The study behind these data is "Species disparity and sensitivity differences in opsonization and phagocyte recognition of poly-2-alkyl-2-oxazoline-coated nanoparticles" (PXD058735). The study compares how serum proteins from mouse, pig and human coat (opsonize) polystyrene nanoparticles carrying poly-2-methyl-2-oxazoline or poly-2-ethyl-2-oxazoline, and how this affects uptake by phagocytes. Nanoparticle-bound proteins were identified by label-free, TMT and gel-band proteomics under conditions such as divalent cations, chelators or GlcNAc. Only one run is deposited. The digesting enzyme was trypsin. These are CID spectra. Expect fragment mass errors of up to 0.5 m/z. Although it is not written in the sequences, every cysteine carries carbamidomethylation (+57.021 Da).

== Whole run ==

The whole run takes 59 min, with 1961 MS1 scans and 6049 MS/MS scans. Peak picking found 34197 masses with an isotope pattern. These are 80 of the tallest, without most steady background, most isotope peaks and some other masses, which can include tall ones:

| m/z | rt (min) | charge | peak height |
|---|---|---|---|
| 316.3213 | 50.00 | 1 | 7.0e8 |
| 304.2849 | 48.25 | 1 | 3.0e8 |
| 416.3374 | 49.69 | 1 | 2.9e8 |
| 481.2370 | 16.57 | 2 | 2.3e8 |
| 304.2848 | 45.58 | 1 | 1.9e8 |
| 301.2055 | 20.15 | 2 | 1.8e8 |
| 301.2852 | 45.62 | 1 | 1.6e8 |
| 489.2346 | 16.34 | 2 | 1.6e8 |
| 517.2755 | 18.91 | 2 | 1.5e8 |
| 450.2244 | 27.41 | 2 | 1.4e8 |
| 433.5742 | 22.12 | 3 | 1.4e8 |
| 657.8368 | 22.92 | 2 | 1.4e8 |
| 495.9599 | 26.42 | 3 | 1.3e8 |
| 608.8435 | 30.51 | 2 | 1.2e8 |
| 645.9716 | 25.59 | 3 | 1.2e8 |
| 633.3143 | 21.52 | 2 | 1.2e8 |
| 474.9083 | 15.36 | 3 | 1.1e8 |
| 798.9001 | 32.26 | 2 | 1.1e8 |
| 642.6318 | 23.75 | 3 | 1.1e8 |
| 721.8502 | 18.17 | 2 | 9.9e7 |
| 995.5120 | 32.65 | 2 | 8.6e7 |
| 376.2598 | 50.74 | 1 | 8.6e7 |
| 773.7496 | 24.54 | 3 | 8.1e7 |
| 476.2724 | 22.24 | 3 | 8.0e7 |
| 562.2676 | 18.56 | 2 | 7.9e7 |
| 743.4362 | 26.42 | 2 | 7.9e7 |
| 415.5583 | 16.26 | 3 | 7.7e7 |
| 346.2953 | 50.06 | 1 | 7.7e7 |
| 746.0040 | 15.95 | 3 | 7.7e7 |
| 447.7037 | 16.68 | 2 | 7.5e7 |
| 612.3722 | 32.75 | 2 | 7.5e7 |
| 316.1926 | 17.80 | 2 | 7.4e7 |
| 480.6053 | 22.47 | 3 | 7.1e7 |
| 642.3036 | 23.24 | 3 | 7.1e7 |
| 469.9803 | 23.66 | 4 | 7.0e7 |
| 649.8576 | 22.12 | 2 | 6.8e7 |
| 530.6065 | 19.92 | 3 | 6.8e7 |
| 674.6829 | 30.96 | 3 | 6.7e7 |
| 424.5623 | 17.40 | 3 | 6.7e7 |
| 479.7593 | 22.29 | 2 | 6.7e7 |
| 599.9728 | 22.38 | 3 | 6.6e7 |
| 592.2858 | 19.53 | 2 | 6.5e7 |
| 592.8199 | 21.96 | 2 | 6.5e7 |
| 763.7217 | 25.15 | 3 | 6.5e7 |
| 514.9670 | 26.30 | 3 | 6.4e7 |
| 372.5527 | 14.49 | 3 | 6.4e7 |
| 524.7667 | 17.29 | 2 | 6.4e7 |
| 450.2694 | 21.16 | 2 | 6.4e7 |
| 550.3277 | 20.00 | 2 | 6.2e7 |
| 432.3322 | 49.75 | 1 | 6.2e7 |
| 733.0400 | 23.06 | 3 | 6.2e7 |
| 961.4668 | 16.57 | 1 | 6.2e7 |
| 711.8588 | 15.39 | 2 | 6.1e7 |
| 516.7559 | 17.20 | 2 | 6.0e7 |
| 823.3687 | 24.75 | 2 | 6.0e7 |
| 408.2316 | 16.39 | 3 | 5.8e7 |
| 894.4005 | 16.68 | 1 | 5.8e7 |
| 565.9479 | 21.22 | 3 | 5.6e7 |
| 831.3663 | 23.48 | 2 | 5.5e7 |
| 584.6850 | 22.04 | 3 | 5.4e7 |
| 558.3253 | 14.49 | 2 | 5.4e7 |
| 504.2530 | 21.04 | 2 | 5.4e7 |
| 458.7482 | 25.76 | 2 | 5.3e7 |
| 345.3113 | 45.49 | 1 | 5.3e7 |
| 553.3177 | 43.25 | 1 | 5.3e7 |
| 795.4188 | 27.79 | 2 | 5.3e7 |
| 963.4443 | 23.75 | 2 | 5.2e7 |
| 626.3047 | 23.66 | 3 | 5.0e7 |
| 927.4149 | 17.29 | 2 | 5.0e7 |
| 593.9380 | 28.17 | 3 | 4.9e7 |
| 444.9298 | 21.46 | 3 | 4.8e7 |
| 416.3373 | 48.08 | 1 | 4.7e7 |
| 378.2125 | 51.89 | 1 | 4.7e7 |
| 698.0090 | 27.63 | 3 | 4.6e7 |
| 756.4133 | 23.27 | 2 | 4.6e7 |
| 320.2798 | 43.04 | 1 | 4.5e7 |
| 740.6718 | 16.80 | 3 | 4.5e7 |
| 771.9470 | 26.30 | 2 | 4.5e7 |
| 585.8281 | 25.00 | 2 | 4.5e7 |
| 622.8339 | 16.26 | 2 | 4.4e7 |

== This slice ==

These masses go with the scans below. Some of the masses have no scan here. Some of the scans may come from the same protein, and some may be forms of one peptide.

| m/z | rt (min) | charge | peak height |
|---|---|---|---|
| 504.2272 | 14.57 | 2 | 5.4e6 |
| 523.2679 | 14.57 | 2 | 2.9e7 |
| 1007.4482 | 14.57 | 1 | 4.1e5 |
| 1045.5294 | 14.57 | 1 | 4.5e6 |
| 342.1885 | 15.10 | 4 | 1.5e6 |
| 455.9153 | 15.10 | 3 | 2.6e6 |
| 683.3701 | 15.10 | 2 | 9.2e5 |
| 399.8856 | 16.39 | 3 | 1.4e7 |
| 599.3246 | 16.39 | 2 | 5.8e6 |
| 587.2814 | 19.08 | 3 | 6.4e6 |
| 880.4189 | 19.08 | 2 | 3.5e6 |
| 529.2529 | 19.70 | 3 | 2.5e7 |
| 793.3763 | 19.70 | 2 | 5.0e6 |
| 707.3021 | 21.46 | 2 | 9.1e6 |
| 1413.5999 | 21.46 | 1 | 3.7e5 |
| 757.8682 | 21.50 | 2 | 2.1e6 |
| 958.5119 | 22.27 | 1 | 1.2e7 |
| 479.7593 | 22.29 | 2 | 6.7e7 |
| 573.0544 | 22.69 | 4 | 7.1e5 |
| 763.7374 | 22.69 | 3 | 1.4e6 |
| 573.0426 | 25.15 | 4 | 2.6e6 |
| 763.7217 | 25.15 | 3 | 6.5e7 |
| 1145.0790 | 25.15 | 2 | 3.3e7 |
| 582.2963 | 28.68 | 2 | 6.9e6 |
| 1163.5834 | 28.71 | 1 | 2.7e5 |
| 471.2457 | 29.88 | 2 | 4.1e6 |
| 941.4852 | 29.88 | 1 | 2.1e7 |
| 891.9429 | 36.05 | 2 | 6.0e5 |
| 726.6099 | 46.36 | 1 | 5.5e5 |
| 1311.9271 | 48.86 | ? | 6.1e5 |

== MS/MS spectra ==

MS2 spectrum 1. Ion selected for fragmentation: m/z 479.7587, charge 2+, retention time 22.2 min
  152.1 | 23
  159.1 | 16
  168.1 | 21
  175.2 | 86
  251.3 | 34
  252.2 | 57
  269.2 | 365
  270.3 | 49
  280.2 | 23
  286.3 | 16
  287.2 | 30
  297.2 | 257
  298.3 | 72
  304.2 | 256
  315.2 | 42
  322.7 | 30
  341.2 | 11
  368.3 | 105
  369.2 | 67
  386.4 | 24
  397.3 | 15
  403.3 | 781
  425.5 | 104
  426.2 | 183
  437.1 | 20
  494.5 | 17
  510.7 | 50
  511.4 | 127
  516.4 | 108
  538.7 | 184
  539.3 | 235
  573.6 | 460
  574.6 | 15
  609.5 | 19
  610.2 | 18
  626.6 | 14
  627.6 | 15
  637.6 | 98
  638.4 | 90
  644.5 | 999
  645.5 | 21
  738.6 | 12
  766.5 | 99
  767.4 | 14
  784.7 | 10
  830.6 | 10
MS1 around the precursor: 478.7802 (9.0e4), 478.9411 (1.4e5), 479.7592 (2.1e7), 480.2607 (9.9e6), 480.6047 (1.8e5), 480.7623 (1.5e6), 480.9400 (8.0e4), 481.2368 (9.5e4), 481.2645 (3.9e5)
Candidate: QWAGLVER, probability 99%
Protein: Apolipoprotein E (APOE, P18650, Sus scrofa)
Assigned peaks: 175.2 -> y1 | 297.2 -> b2-H2O | 304.2 -> y2 | 315.2 -> b2 | 322.7 -> y6++ | 368.3 -> b3-H2O | 403.3 -> y3 | 426.2 -> b4-NH3 | 516.4 -> y4 | 539.3 -> b5-NH3 | 573.6 -> y5 | 574.6 -> y5 isotope | 644.5 -> y6 | 645.5 -> y6 isotope | 766.5 -> b7-H2O | 767.4 -> b7-H2O isotope

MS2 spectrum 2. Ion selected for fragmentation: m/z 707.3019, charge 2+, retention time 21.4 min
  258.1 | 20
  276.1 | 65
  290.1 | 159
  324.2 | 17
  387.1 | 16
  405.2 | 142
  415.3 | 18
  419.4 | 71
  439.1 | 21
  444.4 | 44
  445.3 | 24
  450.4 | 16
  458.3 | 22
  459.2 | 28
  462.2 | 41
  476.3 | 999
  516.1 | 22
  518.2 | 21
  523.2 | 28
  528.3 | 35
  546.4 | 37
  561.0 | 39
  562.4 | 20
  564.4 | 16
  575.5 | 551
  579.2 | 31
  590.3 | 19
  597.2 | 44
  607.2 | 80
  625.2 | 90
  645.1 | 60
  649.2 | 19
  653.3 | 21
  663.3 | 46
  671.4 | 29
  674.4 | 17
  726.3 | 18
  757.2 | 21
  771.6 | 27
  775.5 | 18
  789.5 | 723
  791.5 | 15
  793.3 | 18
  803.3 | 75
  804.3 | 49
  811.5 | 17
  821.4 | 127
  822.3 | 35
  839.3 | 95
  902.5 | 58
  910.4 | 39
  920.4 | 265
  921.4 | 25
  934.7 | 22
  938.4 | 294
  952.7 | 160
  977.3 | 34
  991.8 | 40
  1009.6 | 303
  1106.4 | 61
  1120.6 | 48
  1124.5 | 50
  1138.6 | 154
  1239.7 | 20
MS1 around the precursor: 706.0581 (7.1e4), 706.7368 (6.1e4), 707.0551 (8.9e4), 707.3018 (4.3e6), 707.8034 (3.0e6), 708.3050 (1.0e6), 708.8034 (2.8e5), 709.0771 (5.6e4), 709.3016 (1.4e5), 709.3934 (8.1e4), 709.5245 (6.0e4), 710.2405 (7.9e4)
Candidate: CDEGYTLVGEDR, probability 99%
Protein: Sushi domain-containing protein (A0A8D1KPF2, Sus scrofa)
Assigned peaks: 258.1 -> b2-H2O | 276.1 -> b2 | 290.1 -> y2 | 405.2 -> b3 | 419.4 -> y3 | 458.3 -> y4-H2O | 459.2 -> y4-NH3 | 462.2 -> b4 | 476.3 -> y4 | 575.5 -> y5 | 597.2 -> a5 | 607.2 -> b5-H2O | 625.2 -> b5 | 671.4 -> y6-NH3 | 726.3 -> b6 | 771.6 -> y7-H2O | 789.5 -> y7 | 821.4 -> b7-H2O | 822.3 -> b7-H2O isotope | 839.3 -> b7 | 920.4 -> b8-H2O | 921.4 -> b8-H2O isotope | 938.4 -> b8 | 952.7 -> y8 | 1009.6 -> y9 | 1120.6 -> y10-H2O | 1124.5 -> b10 | 1138.6 -> y10

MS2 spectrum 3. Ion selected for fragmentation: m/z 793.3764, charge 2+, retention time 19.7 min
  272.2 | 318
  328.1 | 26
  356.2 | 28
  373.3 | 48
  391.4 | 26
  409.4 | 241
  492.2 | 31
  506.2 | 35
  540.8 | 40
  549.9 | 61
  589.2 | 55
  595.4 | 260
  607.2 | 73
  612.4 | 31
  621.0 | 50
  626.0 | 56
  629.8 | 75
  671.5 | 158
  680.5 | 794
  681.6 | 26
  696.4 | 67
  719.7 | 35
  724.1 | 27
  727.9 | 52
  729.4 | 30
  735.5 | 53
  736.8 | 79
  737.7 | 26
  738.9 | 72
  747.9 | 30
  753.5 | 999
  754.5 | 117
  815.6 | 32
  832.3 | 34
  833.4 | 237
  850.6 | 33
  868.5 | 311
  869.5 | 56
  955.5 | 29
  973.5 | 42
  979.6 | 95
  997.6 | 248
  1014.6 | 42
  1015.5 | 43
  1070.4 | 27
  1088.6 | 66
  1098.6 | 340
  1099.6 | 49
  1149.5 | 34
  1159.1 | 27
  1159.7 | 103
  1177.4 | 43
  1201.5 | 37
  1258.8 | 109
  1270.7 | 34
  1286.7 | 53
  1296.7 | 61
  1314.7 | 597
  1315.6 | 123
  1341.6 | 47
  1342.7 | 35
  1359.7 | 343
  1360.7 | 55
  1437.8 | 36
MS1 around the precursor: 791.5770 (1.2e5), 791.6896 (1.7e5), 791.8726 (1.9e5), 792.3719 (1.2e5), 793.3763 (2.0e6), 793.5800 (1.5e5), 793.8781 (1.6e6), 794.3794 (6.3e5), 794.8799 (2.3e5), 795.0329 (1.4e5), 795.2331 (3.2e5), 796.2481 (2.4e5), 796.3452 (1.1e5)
Candidate: IITCTEDGTWHPR, probability 99%
Protein: a variant or close relative of Sushi domain-containing protein (A0A8D1KPF2, Sus scrofa)
Assigned peaks: 272.2 -> y2 | 391.4 -> y3-H2O | 409.4 -> y3 | 549.9 -> y9++ | 595.4 -> y4 | 671.5 -> y11-H2O++ | 680.5 -> y11++ | 696.4 -> y5 | 735.5 -> y6-H2O | 753.5 -> y6 | 754.5 -> y6 isotope | 815.6 -> b7-H2O | 833.4 -> b7 | 850.6 -> y7-H2O | 868.5 -> y7 | 869.5 -> y7 isotope | 973.5 -> b9-H2O | 979.6 -> y8-H2O | 997.6 -> y8 | 1098.6 -> y9 | 1099.6 -> y9 isotope | 1159.7 -> b10-H2O | 1258.8 -> y10 | 1286.7 -> a11 | 1296.7 -> b11-H2O | 1314.7 -> b11 | 1315.6 -> b11 isotope | 1359.7 -> y11 | 1360.7 -> y11 isotope

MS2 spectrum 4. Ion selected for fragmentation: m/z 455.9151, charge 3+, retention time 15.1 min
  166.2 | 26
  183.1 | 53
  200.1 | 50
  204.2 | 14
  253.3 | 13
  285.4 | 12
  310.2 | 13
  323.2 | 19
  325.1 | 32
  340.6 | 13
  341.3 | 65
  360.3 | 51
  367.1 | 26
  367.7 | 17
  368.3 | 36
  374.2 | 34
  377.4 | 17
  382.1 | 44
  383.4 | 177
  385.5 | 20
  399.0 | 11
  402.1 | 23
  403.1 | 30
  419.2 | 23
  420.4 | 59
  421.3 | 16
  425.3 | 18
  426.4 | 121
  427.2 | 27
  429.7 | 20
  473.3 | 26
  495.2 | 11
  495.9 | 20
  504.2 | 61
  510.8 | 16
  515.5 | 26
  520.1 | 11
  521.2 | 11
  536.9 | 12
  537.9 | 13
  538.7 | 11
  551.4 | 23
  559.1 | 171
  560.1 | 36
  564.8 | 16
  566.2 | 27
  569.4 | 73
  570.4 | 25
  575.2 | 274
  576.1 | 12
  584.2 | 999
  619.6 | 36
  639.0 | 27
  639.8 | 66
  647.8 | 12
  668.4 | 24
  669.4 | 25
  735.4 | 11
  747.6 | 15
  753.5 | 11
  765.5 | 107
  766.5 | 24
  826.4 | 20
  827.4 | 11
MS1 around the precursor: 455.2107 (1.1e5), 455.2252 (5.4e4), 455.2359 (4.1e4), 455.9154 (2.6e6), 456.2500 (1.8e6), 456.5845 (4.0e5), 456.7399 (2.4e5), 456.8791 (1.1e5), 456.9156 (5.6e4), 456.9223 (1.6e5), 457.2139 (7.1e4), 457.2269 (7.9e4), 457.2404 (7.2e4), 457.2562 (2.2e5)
Candidate: AQCLKPVIDHGK, probability 99%
Protein: Sushi domain-containing protein (A0A8D1KPF2, Sus scrofa)
Assigned peaks: 200.1 -> b2 | 341.3 -> y3 | 360.3 -> b3 | 383.4 -> y7++ | 426.4 -> y11-H2O+++ | 473.3 -> b4 | 551.4 -> y5-H2O | 569.4 -> y5 | 570.4 -> y5 isotope | 575.2 -> y10-H2O++ | 584.2 -> y10++ | 668.4 -> y6 | 765.5 -> y7 | 766.5 -> y7 isotope

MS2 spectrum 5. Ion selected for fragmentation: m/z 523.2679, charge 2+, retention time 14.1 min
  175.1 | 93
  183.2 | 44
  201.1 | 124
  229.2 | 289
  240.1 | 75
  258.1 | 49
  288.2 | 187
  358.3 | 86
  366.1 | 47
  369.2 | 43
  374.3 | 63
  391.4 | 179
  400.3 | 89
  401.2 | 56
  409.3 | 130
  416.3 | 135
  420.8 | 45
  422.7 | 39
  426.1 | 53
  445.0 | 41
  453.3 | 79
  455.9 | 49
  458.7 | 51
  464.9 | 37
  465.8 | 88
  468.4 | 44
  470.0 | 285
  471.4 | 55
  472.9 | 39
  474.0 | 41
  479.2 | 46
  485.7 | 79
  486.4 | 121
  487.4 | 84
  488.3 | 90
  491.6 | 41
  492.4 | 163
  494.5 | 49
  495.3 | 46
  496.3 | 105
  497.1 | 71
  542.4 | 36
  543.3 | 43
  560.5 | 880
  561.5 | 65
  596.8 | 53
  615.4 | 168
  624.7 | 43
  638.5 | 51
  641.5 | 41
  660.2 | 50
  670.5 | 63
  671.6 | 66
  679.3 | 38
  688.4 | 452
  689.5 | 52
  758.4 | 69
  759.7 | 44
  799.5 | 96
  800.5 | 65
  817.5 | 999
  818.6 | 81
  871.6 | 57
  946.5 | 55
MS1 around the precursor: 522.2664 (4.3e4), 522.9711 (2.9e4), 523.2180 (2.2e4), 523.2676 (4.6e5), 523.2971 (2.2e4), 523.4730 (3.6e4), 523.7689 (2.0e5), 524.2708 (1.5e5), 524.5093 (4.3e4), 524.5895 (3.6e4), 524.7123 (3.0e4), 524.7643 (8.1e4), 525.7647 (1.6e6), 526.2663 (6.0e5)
Candidate: VEEQGSQLR, probability 99%
Protein: Apolipoprotein E (APOE, P18650, Sus scrofa)
Assigned peaks: 175.1 -> y1 | 201.1 -> a2 | 229.2 -> b2 | 288.2 -> y2 | 358.3 -> b3 | 400.3 -> y7-H2O++ | 409.3 -> y7++ | 416.3 -> y3 | 486.4 -> b4 | 542.4 -> y5-H2O | 560.5 -> y5 | 561.5 -> y5 isotope | 670.5 -> y6-H2O | 688.4 -> y6 | 689.5 -> y6 isotope | 758.4 -> b7 | 799.5 -> y7-H2O | 817.5 -> y7 | 818.6 -> y7 isotope | 871.6 -> b8 | 946.5 -> y8

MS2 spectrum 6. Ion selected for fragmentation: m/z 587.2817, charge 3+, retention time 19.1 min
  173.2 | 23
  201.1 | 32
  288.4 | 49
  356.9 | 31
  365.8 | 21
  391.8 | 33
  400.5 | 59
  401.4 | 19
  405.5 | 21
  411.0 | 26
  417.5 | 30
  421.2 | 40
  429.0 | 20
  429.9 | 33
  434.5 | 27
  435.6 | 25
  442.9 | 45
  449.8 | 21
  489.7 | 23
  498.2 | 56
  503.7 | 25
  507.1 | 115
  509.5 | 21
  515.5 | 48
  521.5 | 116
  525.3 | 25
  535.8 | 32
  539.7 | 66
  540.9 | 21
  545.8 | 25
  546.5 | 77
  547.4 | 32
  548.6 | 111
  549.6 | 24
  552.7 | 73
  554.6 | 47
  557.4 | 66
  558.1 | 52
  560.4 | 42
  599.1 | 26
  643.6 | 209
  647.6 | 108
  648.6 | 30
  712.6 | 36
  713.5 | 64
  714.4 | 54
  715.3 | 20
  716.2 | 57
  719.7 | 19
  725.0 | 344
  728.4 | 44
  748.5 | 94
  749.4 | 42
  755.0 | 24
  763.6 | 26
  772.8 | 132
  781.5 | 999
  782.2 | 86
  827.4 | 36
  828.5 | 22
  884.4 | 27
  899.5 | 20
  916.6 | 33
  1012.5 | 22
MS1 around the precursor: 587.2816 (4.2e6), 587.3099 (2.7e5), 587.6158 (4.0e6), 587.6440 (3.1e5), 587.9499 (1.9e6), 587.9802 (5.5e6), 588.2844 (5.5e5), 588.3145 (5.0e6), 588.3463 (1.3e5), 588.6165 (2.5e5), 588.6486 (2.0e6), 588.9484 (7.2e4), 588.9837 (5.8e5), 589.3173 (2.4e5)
Candidate: SEVHNM(+15.99)LGQTTEELR, probability 98%
Protein: Apolipoprotein E (APOE, P18650, Sus scrofa)
Assigned peaks: 417.5 -> y3 | 442.9 -> b8++ | 507.1 -> b9++ | 546.5 -> y4 | 547.4 -> y4 isotope | 548.6 -> b10-H2O++ | 647.6 -> y5 | 648.6 -> y5 isotope | 748.5 -> y6 | 749.4 -> y6 isotope | 772.8 -> y13++

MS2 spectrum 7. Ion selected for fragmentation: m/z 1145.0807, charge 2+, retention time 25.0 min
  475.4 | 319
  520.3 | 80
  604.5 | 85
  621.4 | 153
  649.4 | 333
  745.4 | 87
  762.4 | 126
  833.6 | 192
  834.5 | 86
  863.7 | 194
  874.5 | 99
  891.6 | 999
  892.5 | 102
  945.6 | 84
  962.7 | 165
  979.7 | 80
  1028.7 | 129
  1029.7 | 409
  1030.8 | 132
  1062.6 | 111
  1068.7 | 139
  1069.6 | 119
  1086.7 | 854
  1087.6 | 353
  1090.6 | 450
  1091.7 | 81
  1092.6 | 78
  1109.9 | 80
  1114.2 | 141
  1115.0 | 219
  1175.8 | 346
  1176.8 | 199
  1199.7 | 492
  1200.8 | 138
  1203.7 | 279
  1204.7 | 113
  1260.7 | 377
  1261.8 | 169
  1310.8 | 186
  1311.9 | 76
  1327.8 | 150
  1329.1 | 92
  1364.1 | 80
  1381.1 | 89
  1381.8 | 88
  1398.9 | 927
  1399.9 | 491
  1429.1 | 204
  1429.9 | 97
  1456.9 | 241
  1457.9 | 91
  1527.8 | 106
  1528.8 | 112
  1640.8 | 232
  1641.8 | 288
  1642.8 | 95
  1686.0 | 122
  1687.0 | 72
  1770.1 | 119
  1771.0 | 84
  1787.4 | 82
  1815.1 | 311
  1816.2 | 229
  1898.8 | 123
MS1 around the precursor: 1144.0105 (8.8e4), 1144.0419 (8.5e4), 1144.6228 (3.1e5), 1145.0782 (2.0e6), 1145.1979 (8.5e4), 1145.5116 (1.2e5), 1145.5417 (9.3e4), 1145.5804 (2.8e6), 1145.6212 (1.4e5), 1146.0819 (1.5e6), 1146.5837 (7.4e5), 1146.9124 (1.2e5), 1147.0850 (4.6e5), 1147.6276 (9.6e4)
Candidate: AYREELEAQLGPVTQETQAR, probability 99%
Protein: Apolipoprotein E (APOE, P18650, Sus scrofa)
Assigned peaks: 475.4 -> y4 | 520.3 -> b4 | 604.5 -> y5 | 621.4 -> a5 | 649.4 -> b5 | 745.4 -> b6-NH3 | 762.4 -> b6 | 833.6 -> y7 | 834.5 -> y7 isotope | 874.5 -> b7-NH3 | 891.6 -> b7 | 892.5 -> b7 isotope | 945.6 -> b8-NH3 | 962.7 -> b8 | 1029.7 -> y9 | 1030.8 -> y9 isotope | 1068.7 -> y10-H2O | 1069.6 -> y10-H2O isotope | 1086.7 -> y10 | 1087.6 -> y10 isotope | 1090.6 -> b9 | 1091.7 -> b9 isotope | 1109.9 -> y19++ | 1175.8 -> a10 | 1199.7 -> y11 | 1200.8 -> y11 isotope | 1203.7 -> b10 | 1204.7 -> b10 isotope | 1260.7 -> b11 | 1261.8 -> b11 isotope | 1310.8 -> y12-NH3 | 1311.9 -> y12-NH3 isotope | 1327.8 -> y12 | 1381.8 -> y13-NH3 | 1398.9 -> y13 | 1399.9 -> y13 isotope | 1456.9 -> b13 | 1457.9 -> b13 isotope | 1527.8 -> y14 | 1528.8 -> y14 isotope | 1686.0 -> b15 | 1687.0 -> b15 isotope | 1770.1 -> y16 | 1771.0 -> y16 isotope | 1815.1 -> b16 | 1816.2 -> b16 isotope

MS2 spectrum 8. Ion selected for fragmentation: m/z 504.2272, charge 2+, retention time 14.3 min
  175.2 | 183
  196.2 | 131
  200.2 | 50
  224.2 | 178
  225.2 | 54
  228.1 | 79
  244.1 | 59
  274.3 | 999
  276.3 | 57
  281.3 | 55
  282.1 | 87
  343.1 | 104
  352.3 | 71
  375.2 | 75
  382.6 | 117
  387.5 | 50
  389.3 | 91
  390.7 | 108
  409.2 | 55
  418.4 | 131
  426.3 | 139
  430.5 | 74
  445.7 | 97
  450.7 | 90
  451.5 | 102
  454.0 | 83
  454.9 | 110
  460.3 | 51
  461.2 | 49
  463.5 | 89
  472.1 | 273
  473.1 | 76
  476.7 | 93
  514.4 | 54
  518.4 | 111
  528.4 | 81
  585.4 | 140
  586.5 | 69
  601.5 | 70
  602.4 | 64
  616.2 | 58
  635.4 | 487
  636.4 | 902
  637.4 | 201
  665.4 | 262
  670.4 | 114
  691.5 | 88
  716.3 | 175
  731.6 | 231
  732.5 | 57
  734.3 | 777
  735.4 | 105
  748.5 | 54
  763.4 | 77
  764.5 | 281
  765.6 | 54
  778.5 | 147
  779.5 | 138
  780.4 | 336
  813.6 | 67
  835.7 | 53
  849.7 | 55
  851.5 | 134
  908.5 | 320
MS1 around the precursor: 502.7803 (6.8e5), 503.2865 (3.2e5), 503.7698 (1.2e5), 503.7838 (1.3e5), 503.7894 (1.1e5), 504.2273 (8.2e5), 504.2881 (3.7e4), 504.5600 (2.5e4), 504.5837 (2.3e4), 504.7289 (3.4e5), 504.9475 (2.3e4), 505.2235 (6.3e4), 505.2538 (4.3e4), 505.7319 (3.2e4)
Candidate: VGADM(+15.99)EDVR, probability 99%
Protein: Apolipoprotein E (APOE, P18650, Sus scrofa)
Assigned peaks: 175.2 -> y1 | 200.2 -> a3 | 228.1 -> b3 | 274.3 -> y2 | 389.3 -> y3 | 390.7 -> y6++ | 426.3 -> y7++ | 454.9 -> y8++ | 518.4 -> y4 | 601.5 -> b6-H2O | 665.4 -> y5 | 716.3 -> b7-H2O | 734.3 -> b7 | 735.4 -> b7 isotope | 763.4 -> y6-NH3 | 780.4 -> y6 | 851.5 -> y7 | 908.5 -> y8

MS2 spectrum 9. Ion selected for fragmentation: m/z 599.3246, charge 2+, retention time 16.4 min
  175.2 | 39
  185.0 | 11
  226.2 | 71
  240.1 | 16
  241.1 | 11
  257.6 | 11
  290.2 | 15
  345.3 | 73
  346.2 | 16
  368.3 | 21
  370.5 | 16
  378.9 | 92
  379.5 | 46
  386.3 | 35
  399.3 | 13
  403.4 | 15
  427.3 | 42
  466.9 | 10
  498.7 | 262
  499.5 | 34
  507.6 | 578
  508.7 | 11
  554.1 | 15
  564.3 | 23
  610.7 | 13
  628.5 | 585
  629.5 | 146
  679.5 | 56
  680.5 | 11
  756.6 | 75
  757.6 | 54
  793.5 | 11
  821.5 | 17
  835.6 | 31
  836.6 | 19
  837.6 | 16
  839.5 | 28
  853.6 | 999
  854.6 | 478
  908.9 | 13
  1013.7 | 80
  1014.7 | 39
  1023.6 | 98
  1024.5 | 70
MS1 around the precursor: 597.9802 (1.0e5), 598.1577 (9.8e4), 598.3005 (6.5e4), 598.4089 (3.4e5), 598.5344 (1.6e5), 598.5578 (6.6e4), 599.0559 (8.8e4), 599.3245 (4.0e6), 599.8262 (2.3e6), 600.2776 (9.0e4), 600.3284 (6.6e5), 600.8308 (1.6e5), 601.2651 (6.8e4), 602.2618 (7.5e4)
Candidate: ALCPKPQIDR, probability 99%
Protein: a variant or close relative of Sushi domain-containing protein (A0A8D1KPF2, Sus scrofa)
Assigned peaks: 175.2 -> y1 | 290.2 -> y2 | 345.3 -> b3 | 378.9 -> y6++ | 386.3 -> y3-NH3 | 427.3 -> y7++ | 498.7 -> y8-H2O++ or y8-NH3++ | 507.6 -> y8++ | 628.5 -> y5 | 629.5 -> y5 isotope | 756.6 -> y6 | 835.6 -> y7-H2O | 853.6 -> y7 | 854.6 -> y7 isotope | 1013.7 -> y8 | 1014.7 -> y8 isotope | 1023.6 -> b9 | 1024.5 -> b9 isotope

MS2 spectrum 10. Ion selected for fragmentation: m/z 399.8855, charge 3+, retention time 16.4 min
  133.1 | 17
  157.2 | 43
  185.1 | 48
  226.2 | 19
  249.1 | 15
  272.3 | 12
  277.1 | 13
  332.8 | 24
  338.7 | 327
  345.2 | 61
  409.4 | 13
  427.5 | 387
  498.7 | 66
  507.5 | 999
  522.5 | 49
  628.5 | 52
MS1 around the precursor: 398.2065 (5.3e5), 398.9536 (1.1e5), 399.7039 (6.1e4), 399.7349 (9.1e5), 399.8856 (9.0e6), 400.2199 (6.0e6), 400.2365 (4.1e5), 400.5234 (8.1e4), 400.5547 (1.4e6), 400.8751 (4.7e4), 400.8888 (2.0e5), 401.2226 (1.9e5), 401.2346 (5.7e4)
Same neutral mass as scan 9, in a different charge state and at about the same time. Recurring here: scan 9's b3, y5, y7++ and y8++.
Candidate: ALCPKPQIDR, probability 90%
Protein: a variant or close relative of Sushi domain-containing protein (A0A8D1KPF2, Sus scrofa)
Assigned peaks: 185.1 -> b2 | 338.7 -> y8+++ | 345.2 -> b3 | 427.5 -> y7++ | 507.5 -> y8++ | 628.5 -> y5

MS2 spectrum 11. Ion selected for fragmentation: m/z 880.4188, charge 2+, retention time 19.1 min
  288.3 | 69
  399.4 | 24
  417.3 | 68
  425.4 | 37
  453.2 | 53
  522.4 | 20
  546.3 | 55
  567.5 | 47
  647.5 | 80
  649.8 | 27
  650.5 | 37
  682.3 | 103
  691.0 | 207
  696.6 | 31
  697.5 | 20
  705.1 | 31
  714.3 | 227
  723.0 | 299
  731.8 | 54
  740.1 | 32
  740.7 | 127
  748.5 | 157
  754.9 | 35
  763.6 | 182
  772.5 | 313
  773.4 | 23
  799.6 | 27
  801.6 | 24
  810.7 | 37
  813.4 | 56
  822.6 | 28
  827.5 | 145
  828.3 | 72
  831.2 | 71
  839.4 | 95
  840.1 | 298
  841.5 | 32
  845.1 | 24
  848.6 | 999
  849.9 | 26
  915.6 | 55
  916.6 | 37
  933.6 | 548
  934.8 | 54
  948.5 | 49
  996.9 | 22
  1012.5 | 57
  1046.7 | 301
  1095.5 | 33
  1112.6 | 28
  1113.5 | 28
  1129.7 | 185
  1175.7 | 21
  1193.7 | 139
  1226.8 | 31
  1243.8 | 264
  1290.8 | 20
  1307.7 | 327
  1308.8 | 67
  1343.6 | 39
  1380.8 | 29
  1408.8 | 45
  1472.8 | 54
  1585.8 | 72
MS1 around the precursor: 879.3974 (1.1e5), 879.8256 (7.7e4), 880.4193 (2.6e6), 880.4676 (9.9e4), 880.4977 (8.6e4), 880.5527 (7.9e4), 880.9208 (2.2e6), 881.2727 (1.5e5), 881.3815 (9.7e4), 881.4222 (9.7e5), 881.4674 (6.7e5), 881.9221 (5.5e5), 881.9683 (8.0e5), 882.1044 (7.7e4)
The same neutral mass as scan 6, in a different charge state and at about the same time. Recurring here: that scan's y3, y4, y5, y6 and y13++.
Candidate: SEVHNM(+15.99)LGQTTEELR, probability 99%
Protein: Apolipoprotein E (APOE, P18650, Sus scrofa)
Assigned peaks: 399.4 -> y3-H2O | 417.3 -> y3 | 425.4 -> a4 | 453.2 -> b4 | 546.3 -> y4 | 567.5 -> b5 | 647.5 -> y5 | 696.6 -> b6-H2O | 714.3 -> b6 | 723.0 -> y12++ | 748.5 -> y6 | 763.6 -> y13-H2O++ | 772.5 -> y13++ | 827.5 -> b7 | 915.6 -> y8-H2O | 933.6 -> y8 | 934.8 -> y8 isotope | 1012.5 -> b9 | 1046.7 -> y9 | 1095.5 -> b10-H2O | 1113.5 -> b10 | 1175.7 -> y10-H2O | 1193.7 -> y10 | 1290.8 -> y11-NH3 | 1307.7 -> y11 | 1308.8 -> y11 isotope | 1343.6 -> b12 | 1472.8 -> b13 | 1585.8 -> b14

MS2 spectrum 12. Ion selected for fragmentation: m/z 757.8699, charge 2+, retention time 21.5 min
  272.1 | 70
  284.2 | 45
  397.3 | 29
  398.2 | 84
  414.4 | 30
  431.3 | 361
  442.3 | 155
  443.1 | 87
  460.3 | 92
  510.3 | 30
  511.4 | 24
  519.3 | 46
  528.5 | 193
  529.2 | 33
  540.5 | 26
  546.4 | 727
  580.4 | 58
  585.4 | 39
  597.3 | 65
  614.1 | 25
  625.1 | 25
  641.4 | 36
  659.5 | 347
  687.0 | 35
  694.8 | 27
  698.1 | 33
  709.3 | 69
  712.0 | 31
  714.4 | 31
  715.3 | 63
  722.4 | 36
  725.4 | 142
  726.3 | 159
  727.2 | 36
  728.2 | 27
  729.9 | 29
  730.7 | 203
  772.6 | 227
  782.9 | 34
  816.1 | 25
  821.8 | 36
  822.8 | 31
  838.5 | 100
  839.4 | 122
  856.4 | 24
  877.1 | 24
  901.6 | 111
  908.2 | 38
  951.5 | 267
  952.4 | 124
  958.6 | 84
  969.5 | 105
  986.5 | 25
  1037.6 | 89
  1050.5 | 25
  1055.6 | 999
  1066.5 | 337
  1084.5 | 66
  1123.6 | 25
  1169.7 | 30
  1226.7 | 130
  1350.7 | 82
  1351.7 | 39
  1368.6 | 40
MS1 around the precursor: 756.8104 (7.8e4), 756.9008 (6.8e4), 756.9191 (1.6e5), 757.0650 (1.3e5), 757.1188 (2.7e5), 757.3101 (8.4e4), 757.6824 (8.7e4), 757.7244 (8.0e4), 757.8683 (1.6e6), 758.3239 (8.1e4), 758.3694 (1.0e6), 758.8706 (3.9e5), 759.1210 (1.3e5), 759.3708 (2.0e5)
Candidate: QCGNPGELLN(+0.98)GQVK, probability 99%
Protein: Sushi domain-containing protein (A0A8D1KPF2, Sus scrofa)
Assigned peaks: 272.1 -> b2-NH3 | 431.3 -> y4 | 442.3 -> b4-H2O | 460.3 -> b4 | 528.5 -> y10++ | 546.4 -> y5 | 585.4 -> y11++ | 597.3 -> b6-NH3 | 641.4 -> y6-H2O | 659.5 -> y6 | 715.3 -> a7 | 725.4 -> b7-H2O | 726.3 -> b7-NH3 | 727.2 -> b7-NH3 isotope | 772.6 -> y7 | 838.5 -> b8-H2O | 839.4 -> b8-NH3 | 856.4 -> b8 | 901.6 -> y8 | 951.5 -> b9-H2O | 952.4 -> b9-H2O isotope | 958.6 -> y9 | 969.5 -> b9 | 1037.6 -> y10-H2O | 1055.6 -> y10 | 1066.5 -> b10-H2O | 1084.5 -> b10 | 1123.6 -> b11-H2O | 1169.7 -> y11 | 1226.7 -> y12 | 1350.7 -> b13-H2O

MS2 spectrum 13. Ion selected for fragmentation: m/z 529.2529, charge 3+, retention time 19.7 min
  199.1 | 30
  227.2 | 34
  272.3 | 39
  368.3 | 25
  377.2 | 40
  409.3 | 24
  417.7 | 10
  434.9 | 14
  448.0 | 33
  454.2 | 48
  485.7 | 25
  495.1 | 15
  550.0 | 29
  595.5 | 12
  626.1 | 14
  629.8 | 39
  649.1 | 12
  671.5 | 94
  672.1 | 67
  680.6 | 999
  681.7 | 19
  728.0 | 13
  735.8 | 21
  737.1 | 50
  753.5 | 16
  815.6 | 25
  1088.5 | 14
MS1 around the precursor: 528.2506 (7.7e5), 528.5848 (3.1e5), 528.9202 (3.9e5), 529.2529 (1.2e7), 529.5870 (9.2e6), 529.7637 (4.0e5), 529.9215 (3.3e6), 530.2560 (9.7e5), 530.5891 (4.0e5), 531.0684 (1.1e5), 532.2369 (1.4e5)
Same neutral mass as scan 3, at another charge and at about the same time. The peaks in common include scan 3's y2, y3, y6, y9++ and y11++.
Candidate: IITCTEDGTWHPR, probability 99%
Protein: a variant or close relative of Sushi domain-containing protein (A0A8D1KPF2, Sus scrofa)
Assigned peaks: 199.1 -> a2 | 227.2 -> b2 | 272.3 -> y2 | 368.3 -> y6-H2O++ | 377.2 -> y6++ | 409.3 -> y3 | 454.2 -> y11+++ | 550.0 -> y9++ | 629.8 -> y10++ | 671.5 -> y11-H2O++ | 680.6 -> y11++ | 737.1 -> y12++ | 753.5 -> y6 | 815.6 -> b7-H2O

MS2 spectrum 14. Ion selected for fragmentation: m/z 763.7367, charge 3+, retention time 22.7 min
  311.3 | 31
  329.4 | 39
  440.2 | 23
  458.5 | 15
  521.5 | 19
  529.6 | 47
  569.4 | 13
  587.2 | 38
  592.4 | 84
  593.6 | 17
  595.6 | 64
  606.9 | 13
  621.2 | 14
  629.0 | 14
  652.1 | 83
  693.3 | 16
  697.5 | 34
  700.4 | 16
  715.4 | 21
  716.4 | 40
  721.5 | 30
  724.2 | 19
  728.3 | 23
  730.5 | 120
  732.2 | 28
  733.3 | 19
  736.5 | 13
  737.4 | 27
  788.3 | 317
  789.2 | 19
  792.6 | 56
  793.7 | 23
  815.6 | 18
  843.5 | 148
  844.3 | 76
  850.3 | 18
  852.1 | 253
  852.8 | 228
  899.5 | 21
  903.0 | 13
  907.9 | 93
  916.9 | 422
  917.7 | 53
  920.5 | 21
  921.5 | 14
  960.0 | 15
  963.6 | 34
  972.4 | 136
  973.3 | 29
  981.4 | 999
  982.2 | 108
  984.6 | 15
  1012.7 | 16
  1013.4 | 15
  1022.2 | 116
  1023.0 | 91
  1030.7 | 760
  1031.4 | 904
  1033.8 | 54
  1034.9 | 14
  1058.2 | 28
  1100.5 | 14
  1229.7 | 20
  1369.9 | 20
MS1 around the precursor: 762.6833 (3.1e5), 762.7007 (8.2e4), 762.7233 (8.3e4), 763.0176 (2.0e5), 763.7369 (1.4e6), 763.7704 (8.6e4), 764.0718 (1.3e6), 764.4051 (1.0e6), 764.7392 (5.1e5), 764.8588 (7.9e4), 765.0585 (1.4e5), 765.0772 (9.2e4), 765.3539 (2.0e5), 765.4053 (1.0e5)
Candidate: TKVEEQGSQLRLQAEAFQAR, probability 99%
Protein: Apolipoprotein E (APOE, P18650, Sus scrofa)
Assigned peaks: 311.3 -> b3-H2O | 329.4 -> b3 | 592.4 -> y5 | 593.6 -> y5 isotope | 595.6 -> y10++ | 652.1 -> y11++ | 697.5 -> b6-H2O | 715.4 -> b6 | 716.4 -> y12++ | 721.5 -> y6 | 730.5 -> y19+++ | 788.3 -> y14++ | 792.6 -> y7 | 793.7 -> y7 isotope | 852.1 -> y15++ | 907.9 -> y16-H2O++ or y16-NH3++ | 916.9 -> y16++ | 920.5 -> y8 | 921.5 -> y8 isotope | 972.4 -> y17-H2O++ | 981.4 -> y17++ | 1030.7 -> y18++ | 1033.8 -> y9 | 1034.9 -> y9 isotope | 1058.2 -> b19++ | 1369.9 -> b12

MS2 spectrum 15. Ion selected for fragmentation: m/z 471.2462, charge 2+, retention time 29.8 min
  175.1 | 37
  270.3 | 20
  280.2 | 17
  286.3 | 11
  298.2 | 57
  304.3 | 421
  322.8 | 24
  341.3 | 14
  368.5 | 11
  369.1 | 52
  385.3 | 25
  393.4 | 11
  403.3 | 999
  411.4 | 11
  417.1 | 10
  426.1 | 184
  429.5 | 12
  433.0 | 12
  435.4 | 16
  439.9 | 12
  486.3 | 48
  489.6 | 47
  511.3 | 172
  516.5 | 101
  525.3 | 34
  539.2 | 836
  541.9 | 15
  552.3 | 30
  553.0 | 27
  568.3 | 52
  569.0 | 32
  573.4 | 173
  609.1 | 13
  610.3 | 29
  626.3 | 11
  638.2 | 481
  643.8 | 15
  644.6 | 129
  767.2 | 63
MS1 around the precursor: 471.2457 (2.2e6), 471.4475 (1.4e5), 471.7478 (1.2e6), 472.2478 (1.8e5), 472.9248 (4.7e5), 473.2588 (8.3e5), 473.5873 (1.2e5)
Against scan 1, the neutral mass is about 17.02 Da lighter. Recurring here: that scan's y1, y2, y3, y4, y5, y6 and y6++. Shifted by that mass: scan 1's b2 to 298.2.
Candidate: (-17.03)-QWAGLVER, probability 99%
Protein: Apolipoprotein E (APOE, P18650, Sus scrofa)
Assigned peaks: 175.1 -> y1 | 270.3 -> a2 | 298.2 -> b2 | 304.3 -> y2 | 322.8 -> y6++ | 369.1 -> b3 | 385.3 -> y3-H2O | 403.3 -> y3 | 426.1 -> b4 | 511.3 -> a5 | 516.5 -> y4 | 539.2 -> b5 | 573.4 -> y5 | 638.2 -> b6 | 644.6 -> y6

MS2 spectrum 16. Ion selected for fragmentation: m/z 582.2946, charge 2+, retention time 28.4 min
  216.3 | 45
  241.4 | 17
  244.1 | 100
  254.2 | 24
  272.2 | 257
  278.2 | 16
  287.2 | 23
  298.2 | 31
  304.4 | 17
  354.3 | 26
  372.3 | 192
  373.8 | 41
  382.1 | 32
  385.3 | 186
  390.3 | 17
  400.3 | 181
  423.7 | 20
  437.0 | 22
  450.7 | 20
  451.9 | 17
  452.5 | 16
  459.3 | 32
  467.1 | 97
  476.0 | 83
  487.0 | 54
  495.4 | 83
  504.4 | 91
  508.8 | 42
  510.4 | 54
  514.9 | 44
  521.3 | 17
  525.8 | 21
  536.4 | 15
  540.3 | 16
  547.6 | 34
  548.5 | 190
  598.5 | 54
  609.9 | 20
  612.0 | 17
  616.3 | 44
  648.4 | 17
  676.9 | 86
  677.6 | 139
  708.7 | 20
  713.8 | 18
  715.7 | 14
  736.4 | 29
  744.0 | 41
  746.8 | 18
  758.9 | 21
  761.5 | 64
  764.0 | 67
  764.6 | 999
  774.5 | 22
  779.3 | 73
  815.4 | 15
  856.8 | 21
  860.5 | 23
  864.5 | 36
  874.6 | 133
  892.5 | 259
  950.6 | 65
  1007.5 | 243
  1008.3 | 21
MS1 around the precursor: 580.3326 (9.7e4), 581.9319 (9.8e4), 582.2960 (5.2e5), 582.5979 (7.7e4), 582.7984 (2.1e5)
Candidate: GVGWSEYLPR, probability 99%
Protein: Sushi domain-containing protein (A0A8D1KPF2, Sus scrofa)
Assigned peaks: 254.2 -> y2-H2O | 272.2 -> y2 | 372.3 -> a4 | 382.1 -> b4-H2O | 385.3 -> y3 | 400.3 -> b4 | 459.3 -> a5 | 467.1 -> y7-H2O++ | 476.0 -> y7++ | 495.4 -> y8-H2O++ | 504.4 -> y8++ | 548.5 -> y4 | 616.3 -> b6 | 677.6 -> y5 | 761.5 -> b7-H2O | 764.6 -> y6 | 779.3 -> b7 | 864.5 -> a8 | 874.6 -> b8-H2O | 892.5 -> b8 | 950.6 -> y7 | 1007.5 -> y8

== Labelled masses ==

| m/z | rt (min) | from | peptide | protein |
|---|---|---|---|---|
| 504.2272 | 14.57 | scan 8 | VGADM(+15.99)EDVR | APOE |
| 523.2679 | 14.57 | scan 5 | VEEQGSQLR | APOE |
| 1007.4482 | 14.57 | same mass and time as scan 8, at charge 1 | VGADM(+15.99)EDVR | APOE |
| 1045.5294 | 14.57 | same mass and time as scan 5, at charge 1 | VEEQGSQLR | APOE |
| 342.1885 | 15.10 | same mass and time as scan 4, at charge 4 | AQCLKPVIDHGK | Sushi domain-containing protein (A0A8D1KPF2) |
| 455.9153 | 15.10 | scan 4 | AQCLKPVIDHGK | Sushi domain-containing protein (A0A8D1KPF2) |
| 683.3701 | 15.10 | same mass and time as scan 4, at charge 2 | AQCLKPVIDHGK | Sushi domain-containing protein (A0A8D1KPF2) |
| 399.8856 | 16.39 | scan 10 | ALCPKPQIDR | a variant or close relative of Sushi domain-containing protein (A0A8D1KPF2) |
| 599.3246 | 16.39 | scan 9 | ALCPKPQIDR | a variant or close relative of Sushi domain-containing protein (A0A8D1KPF2) |
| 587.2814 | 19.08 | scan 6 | SEVHNM(+15.99)LGQTTEELR | APOE |
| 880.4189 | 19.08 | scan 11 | SEVHNM(+15.99)LGQTTEELR | APOE |
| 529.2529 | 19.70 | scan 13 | IITCTEDGTWHPR | a variant or close relative of Sushi domain-containing protein (A0A8D1KPF2) |
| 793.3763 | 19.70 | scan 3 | IITCTEDGTWHPR | a variant or close relative of Sushi domain-containing protein (A0A8D1KPF2) |
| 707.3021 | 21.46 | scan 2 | CDEGYTLVGEDR | Sushi domain-containing protein (A0A8D1KPF2) |
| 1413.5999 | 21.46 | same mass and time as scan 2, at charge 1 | CDEGYTLVGEDR | Sushi domain-containing protein (A0A8D1KPF2) |
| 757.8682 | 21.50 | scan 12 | QCGNPGELLN(+0.98)GQVK | Sushi domain-containing protein (A0A8D1KPF2) |
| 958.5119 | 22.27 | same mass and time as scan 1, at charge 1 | QWAGLVER | APOE |
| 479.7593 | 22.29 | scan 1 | QWAGLVER | APOE |
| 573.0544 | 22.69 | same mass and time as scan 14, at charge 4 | TKVEEQGSQLRLQAEAFQAR | APOE |
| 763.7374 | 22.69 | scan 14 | TKVEEQGSQLRLQAEAFQAR | APOE |
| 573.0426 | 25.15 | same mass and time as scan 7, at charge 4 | AYREELEAQLGPVTQETQAR | APOE |
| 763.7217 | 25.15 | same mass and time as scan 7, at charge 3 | AYREELEAQLGPVTQETQAR | APOE |
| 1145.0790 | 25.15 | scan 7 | AYREELEAQLGPVTQETQAR | APOE |
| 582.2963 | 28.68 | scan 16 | GVGWSEYLPR | Sushi domain-containing protein (A0A8D1KPF2) |
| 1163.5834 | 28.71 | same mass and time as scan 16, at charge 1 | GVGWSEYLPR | Sushi domain-containing protein (A0A8D1KPF2) |
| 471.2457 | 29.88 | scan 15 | (-17.03)-QWAGLVER | APOE |
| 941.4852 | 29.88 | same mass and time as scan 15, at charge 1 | (-17.03)-QWAGLVER | APOE |
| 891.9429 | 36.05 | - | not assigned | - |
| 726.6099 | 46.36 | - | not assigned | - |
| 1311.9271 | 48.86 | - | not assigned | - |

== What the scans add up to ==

- Scans 1, 5, 6, 7, 8, 11, 14 and 15: 6 peptides of Apolipoprotein E (APOE, P18650, Sus scrofa). These scans cover residues 90-109, 121-129, 137-151, 258-277 and 292-299 of its 317 residues.
- Scans 2, 3, 4, 9, 10, 12, 13 and 16: 6 peptides of Sushi domain-containing protein (A0A8D1KPF2, Sus scrofa) or of its close relatives.